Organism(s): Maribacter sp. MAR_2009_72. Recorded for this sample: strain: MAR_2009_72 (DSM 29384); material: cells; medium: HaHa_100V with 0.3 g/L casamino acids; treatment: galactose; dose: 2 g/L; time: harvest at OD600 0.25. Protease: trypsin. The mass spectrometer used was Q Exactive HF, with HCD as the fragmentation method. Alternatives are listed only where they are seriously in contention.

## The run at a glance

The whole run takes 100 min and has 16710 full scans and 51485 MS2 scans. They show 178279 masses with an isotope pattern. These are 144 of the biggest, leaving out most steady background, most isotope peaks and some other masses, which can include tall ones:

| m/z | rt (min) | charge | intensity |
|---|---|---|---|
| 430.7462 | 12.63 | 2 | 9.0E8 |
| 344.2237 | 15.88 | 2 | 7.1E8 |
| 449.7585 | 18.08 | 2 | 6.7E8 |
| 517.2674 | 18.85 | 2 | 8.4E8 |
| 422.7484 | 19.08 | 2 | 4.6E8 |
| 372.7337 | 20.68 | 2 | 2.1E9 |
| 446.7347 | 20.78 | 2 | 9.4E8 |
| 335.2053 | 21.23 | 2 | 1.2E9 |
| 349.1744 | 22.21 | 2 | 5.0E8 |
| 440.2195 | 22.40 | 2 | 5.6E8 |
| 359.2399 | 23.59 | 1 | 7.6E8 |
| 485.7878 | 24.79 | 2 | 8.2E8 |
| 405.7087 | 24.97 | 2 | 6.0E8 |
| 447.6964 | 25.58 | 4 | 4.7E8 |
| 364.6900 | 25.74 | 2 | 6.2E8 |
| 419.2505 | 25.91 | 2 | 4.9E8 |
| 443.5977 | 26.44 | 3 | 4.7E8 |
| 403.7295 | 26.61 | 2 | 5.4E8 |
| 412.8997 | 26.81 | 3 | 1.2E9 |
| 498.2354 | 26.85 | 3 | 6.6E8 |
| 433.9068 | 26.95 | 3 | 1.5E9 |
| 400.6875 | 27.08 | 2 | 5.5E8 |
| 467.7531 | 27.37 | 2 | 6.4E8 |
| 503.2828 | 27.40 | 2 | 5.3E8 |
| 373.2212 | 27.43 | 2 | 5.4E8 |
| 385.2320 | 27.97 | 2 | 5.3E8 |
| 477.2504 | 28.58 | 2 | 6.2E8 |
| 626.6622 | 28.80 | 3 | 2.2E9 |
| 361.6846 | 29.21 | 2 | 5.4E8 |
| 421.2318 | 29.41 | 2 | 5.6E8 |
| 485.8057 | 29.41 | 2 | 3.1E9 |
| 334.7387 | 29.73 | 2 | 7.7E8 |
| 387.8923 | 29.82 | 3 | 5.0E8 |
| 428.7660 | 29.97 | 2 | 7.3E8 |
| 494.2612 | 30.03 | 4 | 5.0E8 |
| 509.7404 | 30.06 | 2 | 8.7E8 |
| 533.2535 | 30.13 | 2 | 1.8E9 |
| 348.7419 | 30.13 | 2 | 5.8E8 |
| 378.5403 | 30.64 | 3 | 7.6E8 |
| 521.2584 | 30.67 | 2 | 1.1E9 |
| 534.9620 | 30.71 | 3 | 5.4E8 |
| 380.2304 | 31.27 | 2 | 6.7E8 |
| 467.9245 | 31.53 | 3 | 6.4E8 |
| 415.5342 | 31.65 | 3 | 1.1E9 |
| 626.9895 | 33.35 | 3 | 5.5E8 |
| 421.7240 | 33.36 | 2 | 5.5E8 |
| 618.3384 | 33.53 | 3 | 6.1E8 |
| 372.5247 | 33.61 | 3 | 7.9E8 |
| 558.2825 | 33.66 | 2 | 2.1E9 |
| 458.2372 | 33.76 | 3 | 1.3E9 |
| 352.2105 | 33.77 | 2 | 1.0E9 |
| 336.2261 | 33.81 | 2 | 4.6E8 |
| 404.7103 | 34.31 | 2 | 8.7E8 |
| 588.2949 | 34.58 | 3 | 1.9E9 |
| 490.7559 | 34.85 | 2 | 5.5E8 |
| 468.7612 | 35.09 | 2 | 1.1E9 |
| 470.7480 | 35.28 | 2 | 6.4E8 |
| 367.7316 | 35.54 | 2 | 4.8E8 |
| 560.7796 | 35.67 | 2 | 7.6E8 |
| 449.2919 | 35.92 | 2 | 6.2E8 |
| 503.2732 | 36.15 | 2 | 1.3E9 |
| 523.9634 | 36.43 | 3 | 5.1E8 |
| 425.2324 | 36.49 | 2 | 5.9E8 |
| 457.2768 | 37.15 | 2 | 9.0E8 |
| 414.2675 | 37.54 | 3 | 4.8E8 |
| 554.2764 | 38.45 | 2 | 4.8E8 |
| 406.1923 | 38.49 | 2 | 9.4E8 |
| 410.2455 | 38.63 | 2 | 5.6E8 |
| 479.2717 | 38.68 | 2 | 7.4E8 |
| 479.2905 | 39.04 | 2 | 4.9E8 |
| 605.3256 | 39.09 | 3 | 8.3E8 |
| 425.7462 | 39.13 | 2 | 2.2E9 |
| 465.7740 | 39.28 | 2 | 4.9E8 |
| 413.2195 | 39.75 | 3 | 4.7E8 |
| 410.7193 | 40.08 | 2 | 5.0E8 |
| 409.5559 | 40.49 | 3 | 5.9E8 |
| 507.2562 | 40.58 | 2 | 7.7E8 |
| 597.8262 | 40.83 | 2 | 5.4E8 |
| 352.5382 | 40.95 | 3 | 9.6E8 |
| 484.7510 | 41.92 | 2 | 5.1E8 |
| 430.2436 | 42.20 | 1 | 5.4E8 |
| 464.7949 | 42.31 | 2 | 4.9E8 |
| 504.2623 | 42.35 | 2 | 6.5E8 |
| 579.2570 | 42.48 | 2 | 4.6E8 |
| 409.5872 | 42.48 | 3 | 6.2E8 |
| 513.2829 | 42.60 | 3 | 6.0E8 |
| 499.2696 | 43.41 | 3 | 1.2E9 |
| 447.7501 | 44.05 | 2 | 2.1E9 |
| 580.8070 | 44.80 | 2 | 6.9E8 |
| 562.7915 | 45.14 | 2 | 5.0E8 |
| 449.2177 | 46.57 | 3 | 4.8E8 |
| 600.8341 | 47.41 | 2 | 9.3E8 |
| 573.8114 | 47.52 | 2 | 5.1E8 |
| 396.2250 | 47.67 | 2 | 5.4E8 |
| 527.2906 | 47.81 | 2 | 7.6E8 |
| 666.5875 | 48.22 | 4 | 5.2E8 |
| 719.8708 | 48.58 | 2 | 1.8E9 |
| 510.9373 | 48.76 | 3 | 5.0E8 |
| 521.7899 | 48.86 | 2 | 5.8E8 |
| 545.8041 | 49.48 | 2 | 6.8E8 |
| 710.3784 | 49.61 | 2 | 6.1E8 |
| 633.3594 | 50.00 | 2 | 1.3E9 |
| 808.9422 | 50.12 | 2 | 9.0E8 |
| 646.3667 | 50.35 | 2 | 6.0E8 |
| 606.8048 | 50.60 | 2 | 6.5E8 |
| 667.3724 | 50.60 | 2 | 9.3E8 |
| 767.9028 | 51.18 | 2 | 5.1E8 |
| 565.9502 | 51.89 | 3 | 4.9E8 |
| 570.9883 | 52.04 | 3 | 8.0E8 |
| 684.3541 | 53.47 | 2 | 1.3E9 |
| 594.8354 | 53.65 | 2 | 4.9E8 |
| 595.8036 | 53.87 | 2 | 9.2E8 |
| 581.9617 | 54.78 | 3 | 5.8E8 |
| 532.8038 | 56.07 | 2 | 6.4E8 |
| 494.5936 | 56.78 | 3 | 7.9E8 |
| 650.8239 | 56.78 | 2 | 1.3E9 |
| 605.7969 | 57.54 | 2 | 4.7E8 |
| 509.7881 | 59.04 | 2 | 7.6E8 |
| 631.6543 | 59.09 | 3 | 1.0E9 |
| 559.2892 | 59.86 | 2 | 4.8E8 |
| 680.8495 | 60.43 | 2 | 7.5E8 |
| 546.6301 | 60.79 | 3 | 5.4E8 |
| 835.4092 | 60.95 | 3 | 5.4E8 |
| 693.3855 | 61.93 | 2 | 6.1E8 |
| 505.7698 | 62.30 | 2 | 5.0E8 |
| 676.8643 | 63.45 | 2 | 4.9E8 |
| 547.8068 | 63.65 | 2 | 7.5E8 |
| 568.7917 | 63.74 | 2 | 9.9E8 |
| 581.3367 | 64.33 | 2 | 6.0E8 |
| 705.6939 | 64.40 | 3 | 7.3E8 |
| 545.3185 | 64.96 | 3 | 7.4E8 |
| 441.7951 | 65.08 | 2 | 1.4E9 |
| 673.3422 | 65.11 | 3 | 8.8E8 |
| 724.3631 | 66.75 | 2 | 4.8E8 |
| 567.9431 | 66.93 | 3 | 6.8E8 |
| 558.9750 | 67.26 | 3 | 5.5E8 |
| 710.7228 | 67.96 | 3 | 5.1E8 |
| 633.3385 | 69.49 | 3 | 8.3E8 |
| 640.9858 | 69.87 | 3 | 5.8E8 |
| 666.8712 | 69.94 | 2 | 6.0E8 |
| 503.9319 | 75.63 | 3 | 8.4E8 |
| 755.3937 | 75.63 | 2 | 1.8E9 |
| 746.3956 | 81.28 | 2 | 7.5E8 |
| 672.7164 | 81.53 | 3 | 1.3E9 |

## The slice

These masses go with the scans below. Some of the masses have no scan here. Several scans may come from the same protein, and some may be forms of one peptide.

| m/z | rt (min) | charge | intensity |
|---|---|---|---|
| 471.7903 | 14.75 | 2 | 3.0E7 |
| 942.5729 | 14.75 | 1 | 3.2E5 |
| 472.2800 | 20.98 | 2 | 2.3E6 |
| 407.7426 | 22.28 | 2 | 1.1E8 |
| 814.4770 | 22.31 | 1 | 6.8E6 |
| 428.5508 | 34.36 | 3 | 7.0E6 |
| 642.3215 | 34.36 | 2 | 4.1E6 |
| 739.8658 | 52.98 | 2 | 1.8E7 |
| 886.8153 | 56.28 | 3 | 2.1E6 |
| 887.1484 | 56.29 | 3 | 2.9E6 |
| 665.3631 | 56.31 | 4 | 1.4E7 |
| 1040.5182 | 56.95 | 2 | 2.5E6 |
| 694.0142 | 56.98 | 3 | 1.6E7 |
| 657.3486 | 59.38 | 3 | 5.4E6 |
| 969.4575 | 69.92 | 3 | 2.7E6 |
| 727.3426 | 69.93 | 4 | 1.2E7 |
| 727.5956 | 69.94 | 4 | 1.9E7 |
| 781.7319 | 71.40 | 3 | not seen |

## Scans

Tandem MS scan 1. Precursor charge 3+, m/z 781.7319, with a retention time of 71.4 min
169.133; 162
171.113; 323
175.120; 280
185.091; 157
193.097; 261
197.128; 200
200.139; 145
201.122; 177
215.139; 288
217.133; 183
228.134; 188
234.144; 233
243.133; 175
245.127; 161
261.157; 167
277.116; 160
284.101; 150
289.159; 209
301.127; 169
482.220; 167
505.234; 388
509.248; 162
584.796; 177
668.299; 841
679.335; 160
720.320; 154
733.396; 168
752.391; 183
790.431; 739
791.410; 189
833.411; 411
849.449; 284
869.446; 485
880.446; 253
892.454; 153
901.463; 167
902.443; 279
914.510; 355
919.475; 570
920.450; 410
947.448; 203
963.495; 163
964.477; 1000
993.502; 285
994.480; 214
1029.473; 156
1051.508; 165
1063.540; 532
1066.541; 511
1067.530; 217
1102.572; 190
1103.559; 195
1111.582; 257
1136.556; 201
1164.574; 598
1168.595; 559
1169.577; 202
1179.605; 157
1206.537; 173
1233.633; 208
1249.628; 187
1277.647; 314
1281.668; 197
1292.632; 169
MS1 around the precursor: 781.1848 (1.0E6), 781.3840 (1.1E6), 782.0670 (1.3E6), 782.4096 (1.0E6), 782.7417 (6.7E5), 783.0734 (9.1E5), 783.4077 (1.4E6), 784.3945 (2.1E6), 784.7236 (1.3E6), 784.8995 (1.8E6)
Likeliest peptide: LRDIYGDSPFLFEGGTDLISK, 90%
Interpreted peaks: {"y2": 234.144, "y7": 733.396, "y8": 790.431, "y9": 919.475, "y10": 1066.541, "y11": 1179.605, "b7": 833.411, "b8": 920.450, "b9^2": 509.248, "b10": 1164.574, "b11": 1277.647, "y9-H2O": 901.463, "b8-H2O": 902.443, "a8": 892.454}

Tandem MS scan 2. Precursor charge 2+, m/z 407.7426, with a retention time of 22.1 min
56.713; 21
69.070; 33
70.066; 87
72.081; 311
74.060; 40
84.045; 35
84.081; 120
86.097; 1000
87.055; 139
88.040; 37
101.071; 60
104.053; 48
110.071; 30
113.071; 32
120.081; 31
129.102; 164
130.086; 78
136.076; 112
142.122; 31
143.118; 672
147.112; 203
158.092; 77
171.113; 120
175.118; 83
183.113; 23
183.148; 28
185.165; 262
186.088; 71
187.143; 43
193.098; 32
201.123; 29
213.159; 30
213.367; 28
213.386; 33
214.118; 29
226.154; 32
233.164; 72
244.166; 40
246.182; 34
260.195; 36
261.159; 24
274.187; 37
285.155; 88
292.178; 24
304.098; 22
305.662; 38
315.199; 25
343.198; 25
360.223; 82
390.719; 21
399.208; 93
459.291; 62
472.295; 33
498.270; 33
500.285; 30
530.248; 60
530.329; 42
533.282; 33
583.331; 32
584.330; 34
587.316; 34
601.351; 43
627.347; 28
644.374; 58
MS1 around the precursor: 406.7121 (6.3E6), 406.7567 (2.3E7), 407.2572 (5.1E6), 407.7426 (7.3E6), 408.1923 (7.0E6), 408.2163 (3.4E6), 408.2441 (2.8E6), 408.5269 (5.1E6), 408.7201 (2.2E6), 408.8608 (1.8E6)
Likeliest peptide: GLNAVNVK, 99%
Protein: Cold-shock DNA-binding protein family (SAMN05192540_2206, A0A1H4PAB4, Maribacter dokdonensis)
Interpreted peaks: {"y1": 147.112, "y2": 246.182, "y3": 360.223, "y4": 459.291, "y5": 530.329, "y6": 644.374, "b2": 171.113, "b3": 285.155, "y1-H2O": 129.102, "y1-NH3": 130.086, "y3-NH3": 343.198, "y6-NH3": 627.347, "a2": 143.118, "NA-CO internal": 158.092, "NA internal": 186.088, "VN internal": 214.118, "V immonium": 72.081, "K-NH3 immonium": 84.081, "L/I immonium": 86.097, "N immonium": 87.055}

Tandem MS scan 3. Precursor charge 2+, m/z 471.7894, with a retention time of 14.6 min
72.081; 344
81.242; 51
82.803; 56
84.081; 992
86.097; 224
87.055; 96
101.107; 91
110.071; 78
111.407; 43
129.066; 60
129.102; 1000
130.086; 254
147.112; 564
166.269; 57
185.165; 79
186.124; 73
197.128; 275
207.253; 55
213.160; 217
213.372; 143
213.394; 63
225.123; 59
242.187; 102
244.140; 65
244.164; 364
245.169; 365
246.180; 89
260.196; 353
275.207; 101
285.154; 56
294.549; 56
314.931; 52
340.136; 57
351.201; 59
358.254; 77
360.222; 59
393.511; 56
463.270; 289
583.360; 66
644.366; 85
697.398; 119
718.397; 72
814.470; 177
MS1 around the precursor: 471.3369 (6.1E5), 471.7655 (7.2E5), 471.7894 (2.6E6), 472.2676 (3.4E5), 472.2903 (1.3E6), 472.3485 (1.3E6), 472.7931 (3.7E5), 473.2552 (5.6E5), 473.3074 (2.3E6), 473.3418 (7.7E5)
Compared with scan 2, this peptide measures about 128.09 Da heavier. The peaks in common include that scan's y1, y2, y3 and y6.
Likeliest peptide: KGLNAVNVK, 99%
Protein: Cold-shock DNA-binding protein family (SAMN05192540_2206, A0A1H4PAB4, Maribacter dokdonensis)
Interpreted peaks: {"y1": 147.112, "y2": 246.180, "y3": 360.222, "y6": 644.366, "y8": 814.470, "b2": 186.124, "b6": 583.360, "b7": 697.398, "y1-H2O": 129.102, "y1-NH3": 130.086, "a1": 101.107, "p-NH3^2": 463.270, "GLN internal": 285.154, "V immonium": 72.081, "K-NH3 immonium": 84.081, "L/I immonium": 86.097, "N immonium": 87.055}

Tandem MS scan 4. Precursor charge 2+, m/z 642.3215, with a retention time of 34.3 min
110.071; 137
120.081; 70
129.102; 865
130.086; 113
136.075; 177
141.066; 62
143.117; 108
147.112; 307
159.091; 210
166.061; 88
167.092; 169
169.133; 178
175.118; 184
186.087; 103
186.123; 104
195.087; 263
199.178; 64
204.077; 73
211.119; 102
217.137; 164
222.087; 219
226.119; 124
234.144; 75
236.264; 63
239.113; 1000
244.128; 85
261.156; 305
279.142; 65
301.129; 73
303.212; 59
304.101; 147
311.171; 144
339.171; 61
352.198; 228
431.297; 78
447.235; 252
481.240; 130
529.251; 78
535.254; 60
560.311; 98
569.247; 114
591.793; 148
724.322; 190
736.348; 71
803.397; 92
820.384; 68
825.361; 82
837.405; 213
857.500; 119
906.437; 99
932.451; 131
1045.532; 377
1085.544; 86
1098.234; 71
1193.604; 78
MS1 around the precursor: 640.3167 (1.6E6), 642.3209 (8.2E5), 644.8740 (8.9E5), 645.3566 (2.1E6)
Likeliest peptide: THLENEIWNK, 99%
Interpreted peaks: {"y1": 147.112, "y2": 261.156, "y3": 447.235, "y4": 560.311, "y6": 803.397, "y7": 932.451, "y8": 1045.532, "y9^2": 591.793, "b2": 239.113, "b3": 352.198, "b4": 481.240, "b6": 724.322, "b7": 837.405, "y1-H2O": 129.102, "y1-NH3": 130.086, "y2-NH3": 244.128, "b7-NH3": 820.384, "a2": 211.119, "WN internal": 301.129, "H immonium": 110.071, "W immonium": 159.091}

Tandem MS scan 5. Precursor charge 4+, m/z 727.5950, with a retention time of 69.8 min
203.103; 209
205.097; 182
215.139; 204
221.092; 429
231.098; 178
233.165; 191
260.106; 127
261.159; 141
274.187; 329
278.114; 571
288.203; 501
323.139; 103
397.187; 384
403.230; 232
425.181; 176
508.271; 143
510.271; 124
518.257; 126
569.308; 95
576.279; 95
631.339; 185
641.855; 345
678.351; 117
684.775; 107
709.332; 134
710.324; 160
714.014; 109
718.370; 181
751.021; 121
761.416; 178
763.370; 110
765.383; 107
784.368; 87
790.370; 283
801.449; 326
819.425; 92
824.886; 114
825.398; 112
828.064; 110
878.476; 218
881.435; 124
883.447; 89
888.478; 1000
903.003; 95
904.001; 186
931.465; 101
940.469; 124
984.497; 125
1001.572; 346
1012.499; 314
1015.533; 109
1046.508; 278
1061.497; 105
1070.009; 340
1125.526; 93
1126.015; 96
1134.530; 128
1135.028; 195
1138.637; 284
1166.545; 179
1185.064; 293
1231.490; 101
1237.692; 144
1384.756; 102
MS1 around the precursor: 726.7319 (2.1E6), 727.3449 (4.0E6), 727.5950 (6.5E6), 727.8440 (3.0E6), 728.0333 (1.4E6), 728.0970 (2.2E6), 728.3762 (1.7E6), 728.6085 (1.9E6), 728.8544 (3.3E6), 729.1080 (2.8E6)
Likeliest peptide: GYGFITEDGSNEDHFVHISGLIDEVR as its M+1 isotope, 99%
Protein: Cold-shock DNA-binding protein family (SAMN05192540_2206, A0A1H4PAB4, Maribacter dokdonensis)
Interpreted peaks: {"y2": 274.187, "y3": 403.230, "y4": 518.257, "y5": 631.339, "y7": 801.449, "y8": 888.478, "y9": 1001.572, "y11": 1237.692, "y12": 1384.756, "y13^2": 761.416, "y15^2": 883.447, "y16^2": 940.469, "y18^2": 1012.499, "y19^2": 1070.009, "y20^2": 1134.530, "y21^2": 1185.064, "y21^3": 790.370, "y22^3": 828.064, "b2": 221.092, "b3": 278.114, "b4": 425.181, "y16-H2O^2": 931.465, "y19-NH3^2": 1061.497, "y20-H2O^2": 1125.526, "y20-NH3^2": 1126.015, "b3-H2O": 260.106, "a4": 397.187, "TE-CO internal": 203.103, "GF internal": 205.097, "IT internal": 215.139, "TE internal": 231.098, "FI-CO internal": 233.165, "FI internal": 261.159, "y20^2+i": 1135.028}

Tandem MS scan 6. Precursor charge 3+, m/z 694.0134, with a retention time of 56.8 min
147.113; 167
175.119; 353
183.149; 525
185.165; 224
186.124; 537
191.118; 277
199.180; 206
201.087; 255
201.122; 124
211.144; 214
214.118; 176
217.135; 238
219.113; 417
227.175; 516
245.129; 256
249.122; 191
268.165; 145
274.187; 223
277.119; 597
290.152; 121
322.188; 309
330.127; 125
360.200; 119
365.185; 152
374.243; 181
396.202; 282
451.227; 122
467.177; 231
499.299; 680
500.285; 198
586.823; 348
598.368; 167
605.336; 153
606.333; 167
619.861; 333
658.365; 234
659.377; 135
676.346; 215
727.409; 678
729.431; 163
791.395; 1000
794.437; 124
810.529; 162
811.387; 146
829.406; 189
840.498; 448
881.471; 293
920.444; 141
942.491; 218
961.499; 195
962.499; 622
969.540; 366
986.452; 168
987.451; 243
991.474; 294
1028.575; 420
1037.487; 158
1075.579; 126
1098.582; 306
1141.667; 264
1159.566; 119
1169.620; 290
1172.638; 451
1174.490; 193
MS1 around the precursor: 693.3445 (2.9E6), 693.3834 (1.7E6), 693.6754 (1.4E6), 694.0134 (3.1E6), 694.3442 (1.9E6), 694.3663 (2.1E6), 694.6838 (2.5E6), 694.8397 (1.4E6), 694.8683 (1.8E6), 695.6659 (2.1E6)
Likeliest peptide: NNEKIETLFAEPTEVMSK, 90%
Protein: Membrane fusion protein, multidrug efflux system (SAMN05192540_0977, A0A1H4KM39, Maribacter dokdonensis)
Interpreted peaks: {"y1": 147.113, "y3": 365.185, "y7": 791.395, "y7^2": 396.202, "y8": 920.444, "y9": 991.474, "b7": 829.406, "b8": 942.491, "b7-H2O": 811.387}

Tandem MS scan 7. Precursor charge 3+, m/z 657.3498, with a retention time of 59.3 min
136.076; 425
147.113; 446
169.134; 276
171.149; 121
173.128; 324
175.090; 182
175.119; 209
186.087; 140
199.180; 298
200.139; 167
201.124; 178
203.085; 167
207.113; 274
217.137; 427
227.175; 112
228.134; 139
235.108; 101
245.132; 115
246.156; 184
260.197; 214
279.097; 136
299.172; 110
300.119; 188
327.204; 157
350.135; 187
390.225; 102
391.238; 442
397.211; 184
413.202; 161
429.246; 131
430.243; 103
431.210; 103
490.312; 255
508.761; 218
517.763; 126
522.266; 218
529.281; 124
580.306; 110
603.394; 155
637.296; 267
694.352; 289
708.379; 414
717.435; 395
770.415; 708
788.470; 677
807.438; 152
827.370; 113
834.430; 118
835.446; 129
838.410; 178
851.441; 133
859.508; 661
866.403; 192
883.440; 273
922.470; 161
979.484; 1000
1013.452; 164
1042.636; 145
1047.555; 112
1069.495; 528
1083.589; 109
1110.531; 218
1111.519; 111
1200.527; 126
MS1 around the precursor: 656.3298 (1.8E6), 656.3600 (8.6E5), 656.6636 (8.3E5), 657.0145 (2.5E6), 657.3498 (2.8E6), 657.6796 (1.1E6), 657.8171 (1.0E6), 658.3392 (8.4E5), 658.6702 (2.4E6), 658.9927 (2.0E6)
Likeliest peptide: IIEHSGGIDGMAANLVMIK as its M+1 isotope, 99%
Interpreted peaks: {"y1": 147.113, "y2": 260.197, "y3": 391.238, "y4": 490.312, "y5": 603.394, "y6": 717.435, "y7": 788.470, "y8": 859.508, "b2": 227.175, "b5": 580.306, "b7": 694.352, "b8": 807.438, "b9": 922.470, "b10": 979.484, "b11": 1110.531, "a2": 199.180, "GGI internal": 228.134, "ANL internal": 299.172, "NLV internal": 327.204}

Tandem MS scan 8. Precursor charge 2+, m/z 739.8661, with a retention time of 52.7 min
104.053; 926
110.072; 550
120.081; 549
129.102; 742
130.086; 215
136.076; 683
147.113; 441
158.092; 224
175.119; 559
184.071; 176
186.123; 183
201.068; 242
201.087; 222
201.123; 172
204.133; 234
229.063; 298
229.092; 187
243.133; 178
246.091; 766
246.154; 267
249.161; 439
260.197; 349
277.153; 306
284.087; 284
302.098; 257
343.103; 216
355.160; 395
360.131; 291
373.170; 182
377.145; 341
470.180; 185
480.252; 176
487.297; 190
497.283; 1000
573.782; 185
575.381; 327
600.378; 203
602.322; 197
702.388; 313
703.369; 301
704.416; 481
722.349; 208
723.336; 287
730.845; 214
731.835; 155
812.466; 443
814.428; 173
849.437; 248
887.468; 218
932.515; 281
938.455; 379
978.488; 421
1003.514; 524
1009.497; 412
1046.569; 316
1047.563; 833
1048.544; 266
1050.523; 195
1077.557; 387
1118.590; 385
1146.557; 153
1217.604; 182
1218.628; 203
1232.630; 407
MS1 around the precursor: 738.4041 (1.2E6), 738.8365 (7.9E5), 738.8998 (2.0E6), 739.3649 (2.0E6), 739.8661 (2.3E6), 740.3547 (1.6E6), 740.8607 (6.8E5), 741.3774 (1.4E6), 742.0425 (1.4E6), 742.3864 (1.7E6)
Likeliest peptide: EGDVVEFELQQGK as its M+1 isotope, 95%
Protein: Cold-shock DNA-binding protein family (SAMN05192540_2206, A0A1H4PAB4, Maribacter dokdonensis)
Interpreted peaks: {"y1": 147.113, "y2": 204.133, "y8": 978.488, "y9": 1077.557, "b3": 302.098, "y1-H2O": 129.102, "y1-NH3": 130.086, "y2-H2O": 186.123, "b3-H2O": 284.087, "p-NH3^2": 730.845, "F immonium": 120.081}
Probable co-eluting peptide: MNNADDLETTILK (2+), giving b2 246.091, y2 260.197, b3 360.131, y6 704.416, y9 1047.563, y10 1118.590, y11 1232.630

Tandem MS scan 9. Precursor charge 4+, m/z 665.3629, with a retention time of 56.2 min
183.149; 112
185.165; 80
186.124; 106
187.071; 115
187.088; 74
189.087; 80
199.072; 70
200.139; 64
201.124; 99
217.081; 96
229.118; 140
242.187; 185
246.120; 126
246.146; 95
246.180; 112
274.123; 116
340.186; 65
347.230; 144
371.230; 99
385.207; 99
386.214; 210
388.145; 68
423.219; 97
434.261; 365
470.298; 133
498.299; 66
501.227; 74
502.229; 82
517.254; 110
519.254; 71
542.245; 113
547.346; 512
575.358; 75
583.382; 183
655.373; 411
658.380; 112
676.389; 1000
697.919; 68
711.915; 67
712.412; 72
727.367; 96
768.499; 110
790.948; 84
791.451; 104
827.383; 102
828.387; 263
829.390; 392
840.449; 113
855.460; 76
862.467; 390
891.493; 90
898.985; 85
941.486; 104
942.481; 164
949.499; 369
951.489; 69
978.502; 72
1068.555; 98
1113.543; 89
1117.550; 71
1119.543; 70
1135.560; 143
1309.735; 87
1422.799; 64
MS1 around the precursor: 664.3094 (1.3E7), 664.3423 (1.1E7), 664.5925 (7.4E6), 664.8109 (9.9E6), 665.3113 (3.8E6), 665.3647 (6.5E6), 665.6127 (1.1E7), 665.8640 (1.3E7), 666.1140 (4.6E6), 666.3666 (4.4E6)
Likeliest peptide: LKEVLGKPIESDITGESWELSTVK, 99%
Interpreted peaks: {"y2": 246.180, "y3": 347.230, "y4": 434.261, "y5": 547.346, "y6": 676.389, "y7": 862.467, "y8": 949.499, "y10": 1135.560, "b2": 242.187, "b3": 371.230, "b4": 470.298, "b5": 583.382, "b7": 768.499, "b12": 1309.735, "b12^2": 655.373, "b13^2": 711.915, "b15^2": 790.948, "b17^2": 898.985, "y6-H2O": 658.380, "y10-H2O": 1117.550, "GK internal": 186.124, "GE internal": 187.071, "ST internal": 189.087, "ES-H2O internal": 199.072, "LS internal": 201.124, "ES internal": 217.081, "EV internal": 229.118, "PIE internal": 340.186, "PIESD internal": 542.245, "b13^2+i": 712.412, "b15^2+i": 791.451}

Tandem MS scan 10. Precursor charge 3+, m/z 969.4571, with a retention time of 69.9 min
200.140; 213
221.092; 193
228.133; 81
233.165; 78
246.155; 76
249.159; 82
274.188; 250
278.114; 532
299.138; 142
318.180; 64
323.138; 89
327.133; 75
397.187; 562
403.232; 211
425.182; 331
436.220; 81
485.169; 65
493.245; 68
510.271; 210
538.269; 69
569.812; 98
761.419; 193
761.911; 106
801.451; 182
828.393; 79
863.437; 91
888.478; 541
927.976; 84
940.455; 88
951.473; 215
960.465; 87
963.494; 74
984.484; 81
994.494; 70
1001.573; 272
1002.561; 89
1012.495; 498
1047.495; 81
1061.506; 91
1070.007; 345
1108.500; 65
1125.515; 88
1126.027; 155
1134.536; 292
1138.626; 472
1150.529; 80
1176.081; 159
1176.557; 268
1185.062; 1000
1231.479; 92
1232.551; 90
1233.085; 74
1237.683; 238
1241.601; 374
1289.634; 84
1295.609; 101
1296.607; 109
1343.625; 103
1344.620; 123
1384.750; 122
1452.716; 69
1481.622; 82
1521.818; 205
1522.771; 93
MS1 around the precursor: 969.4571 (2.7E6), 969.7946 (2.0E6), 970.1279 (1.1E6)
Likeliest peptide: GYGFITEDGSNEDHFVHISGLIDEVR, 99%
Protein: Cold-shock DNA-binding protein family (SAMN05192540_2206, A0A1H4PAB4, Maribacter dokdonensis)
Interpreted peaks: {"y2": 274.188, "y3": 403.232, "y7": 801.451, "y8": 888.478, "y9": 1001.573, "y10": 1138.626, "y10^2": 569.812, "y11": 1237.683, "y12": 1384.750, "y13": 1521.818, "y13^2": 761.419, "y16^2": 940.455, "y18^2": 1012.495, "y19^2": 1070.007, "y20^2": 1134.536, "y21^2": 1185.062, "y22^2": 1241.601, "y24^2": 1343.625, "b2": 221.092, "b3": 278.114, "b4": 425.182, "b5": 538.269, "y19-NH3^2": 1061.506, "y20-H2O^2": 1125.515, "y20-NH3^2": 1126.027, "y21-NH3^2": 1176.557, "y22-NH3^2": 1233.085, "a4": 397.187, "a5": 510.271, "GFI internal": 318.180}

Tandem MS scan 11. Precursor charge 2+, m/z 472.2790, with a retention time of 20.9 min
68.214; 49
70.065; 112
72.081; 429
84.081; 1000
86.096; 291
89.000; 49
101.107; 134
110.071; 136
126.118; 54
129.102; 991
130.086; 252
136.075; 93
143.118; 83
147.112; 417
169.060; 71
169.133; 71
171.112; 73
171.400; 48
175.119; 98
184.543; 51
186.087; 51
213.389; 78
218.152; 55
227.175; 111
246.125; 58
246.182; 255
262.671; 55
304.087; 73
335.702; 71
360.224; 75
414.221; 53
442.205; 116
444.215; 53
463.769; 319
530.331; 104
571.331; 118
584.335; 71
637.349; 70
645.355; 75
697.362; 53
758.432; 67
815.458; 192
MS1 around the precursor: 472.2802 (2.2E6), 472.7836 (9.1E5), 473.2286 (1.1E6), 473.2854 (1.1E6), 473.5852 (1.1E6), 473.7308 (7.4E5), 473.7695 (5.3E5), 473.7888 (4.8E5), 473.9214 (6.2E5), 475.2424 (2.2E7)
Relative to scan 3, the neutral mass is about 0.98 Da heavier. Recurring here: that scan's y1, y2 and y3. Shifted by that mass: that scan's b6 to 584.335, y6 to 645.355, y8 to 815.458.
Likeliest peptide: KGLN[+0.9840]AVNVK, 98%
Protein: Cold-shock DNA-binding protein family (SAMN05192540_2206, A0A1H4PAB4, Maribacter dokdonensis)
Interpreted peaks: {"y1": 147.112, "y2": 246.182, "y3": 360.224, "y5": 530.331, "y6": 645.355, "y7": 758.432, "y8": 815.458, "b6": 584.335, "y1-H2O": 129.102, "y1-NH3": 130.086, "a1": 101.107, "p-NH3^2": 463.769, "GL-CO internal": 143.118, "GL internal": 171.112, "V immonium": 72.081, "K-NH3 immonium": 84.081, "L/I immonium": 86.096}

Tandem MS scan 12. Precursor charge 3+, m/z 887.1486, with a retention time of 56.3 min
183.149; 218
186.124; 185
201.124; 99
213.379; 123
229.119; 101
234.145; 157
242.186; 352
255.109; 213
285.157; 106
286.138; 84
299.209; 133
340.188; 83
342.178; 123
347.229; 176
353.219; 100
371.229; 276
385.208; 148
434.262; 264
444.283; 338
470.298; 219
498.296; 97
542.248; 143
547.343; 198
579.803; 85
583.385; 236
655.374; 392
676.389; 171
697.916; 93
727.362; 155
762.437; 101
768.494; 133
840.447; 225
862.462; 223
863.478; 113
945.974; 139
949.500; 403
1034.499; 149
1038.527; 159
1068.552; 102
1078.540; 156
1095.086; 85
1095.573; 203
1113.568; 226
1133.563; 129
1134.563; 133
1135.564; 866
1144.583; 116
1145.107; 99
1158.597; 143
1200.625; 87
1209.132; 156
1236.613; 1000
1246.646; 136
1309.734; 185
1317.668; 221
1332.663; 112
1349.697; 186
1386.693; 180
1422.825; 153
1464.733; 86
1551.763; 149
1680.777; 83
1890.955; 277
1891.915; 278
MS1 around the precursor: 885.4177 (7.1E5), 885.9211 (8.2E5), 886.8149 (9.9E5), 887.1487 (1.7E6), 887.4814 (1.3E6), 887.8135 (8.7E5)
Likeliest peptide: LKEVLGKPIESDITGESWELSTVK as its M+1 isotope, 99%
Interpreted peaks: {"y3": 347.229, "y4": 434.262, "y5": 547.343, "y6": 676.389, "y7": 862.462, "y8": 949.500, "y9": 1078.540, "y10": 1135.564, "y11": 1236.613, "y12": 1349.697, "y13": 1464.733, "y14": 1551.763, "y15": 1680.777, "y17": 1890.955, "y17^2": 945.974, "y19^2": 1038.527, "y20^2": 1095.086, "y22^2": 1209.132, "b2": 242.186, "b3": 371.229, "b4": 470.298, "b5": 583.385, "b7": 768.494, "b12": 1309.734, "b12^2": 655.374, "b13": 1422.825, "b14^2": 762.437, "y12-NH3": 1332.663, "y22-NH3^2": 1200.625, "b3-H2O": 353.219, "GK internal": 186.124, "LS internal": 201.124, "EV internal": 229.119, "LGK internal": 299.209, "PIE internal": 340.188, "PIESD internal": 542.248}

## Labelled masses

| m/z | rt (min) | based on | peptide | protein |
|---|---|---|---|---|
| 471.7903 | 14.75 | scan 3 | KGLNAVNVK | Cold-shock DNA-binding protein family (A0A1H4PAB4) |
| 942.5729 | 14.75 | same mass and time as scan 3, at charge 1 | KGLNAVNVK | Cold-shock DNA-binding protein family (A0A1H4PAB4) |
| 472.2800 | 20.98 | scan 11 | KGLN[+0.9840]AVNVK | Cold-shock DNA-binding protein family (A0A1H4PAB4) |
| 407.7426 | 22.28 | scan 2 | GLNAVNVK | Cold-shock DNA-binding protein family (A0A1H4PAB4) |
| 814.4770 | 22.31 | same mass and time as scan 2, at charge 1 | GLNAVNVK | Cold-shock DNA-binding protein family (A0A1H4PAB4) |
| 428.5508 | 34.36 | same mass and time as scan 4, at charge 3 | THLENEIWNK | - |
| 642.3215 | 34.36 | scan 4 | THLENEIWNK | - |
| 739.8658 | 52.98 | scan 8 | EGDVVEFELQQGK as its M+1 isotope | Cold-shock DNA-binding protein family (A0A1H4PAB4) |
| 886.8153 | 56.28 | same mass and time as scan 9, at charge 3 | LKEVLGKPIESDITGESWELSTVK | - |
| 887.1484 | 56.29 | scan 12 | LKEVLGKPIESDITGESWELSTVK as its M+1 isotope | - |
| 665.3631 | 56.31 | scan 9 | LKEVLGKPIESDITGESWELSTVK | - |
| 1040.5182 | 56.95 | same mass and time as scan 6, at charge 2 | NNEKIETLFAEPTEVMSK | Membrane fusion protein, multidrug efflux system (A0A1H4KM39) |
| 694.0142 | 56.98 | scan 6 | NNEKIETLFAEPTEVMSK | Membrane fusion protein, multidrug efflux system (A0A1H4KM39) |
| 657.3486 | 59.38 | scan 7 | IIEHSGGIDGMAANLVMIK as its M+1 isotope | - |
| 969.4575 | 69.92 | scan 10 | GYGFITEDGSNEDHFVHISGLIDEVR | Cold-shock DNA-binding protein family (A0A1H4PAB4) |
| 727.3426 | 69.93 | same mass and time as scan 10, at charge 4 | GYGFITEDGSNEDHFVHISGLIDEVR | Cold-shock DNA-binding protein family (A0A1H4PAB4) |
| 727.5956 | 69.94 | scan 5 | GYGFITEDGSNEDHFVHISGLIDEVR as its M+1 isotope | Cold-shock DNA-binding protein family (A0A1H4PAB4) |
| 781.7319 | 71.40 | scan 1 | LRDIYGDSPFLFEGGTDLISK | - |

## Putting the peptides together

- Scans 2, 3, 5, 8, 10 and 11: 4 peptides of Cold-shock DNA-binding protein family (SAMN05192540_2206, A0A1H4PAB4, Maribacter dokdonensis). These scans cover residues 14-61 of its 64 residues.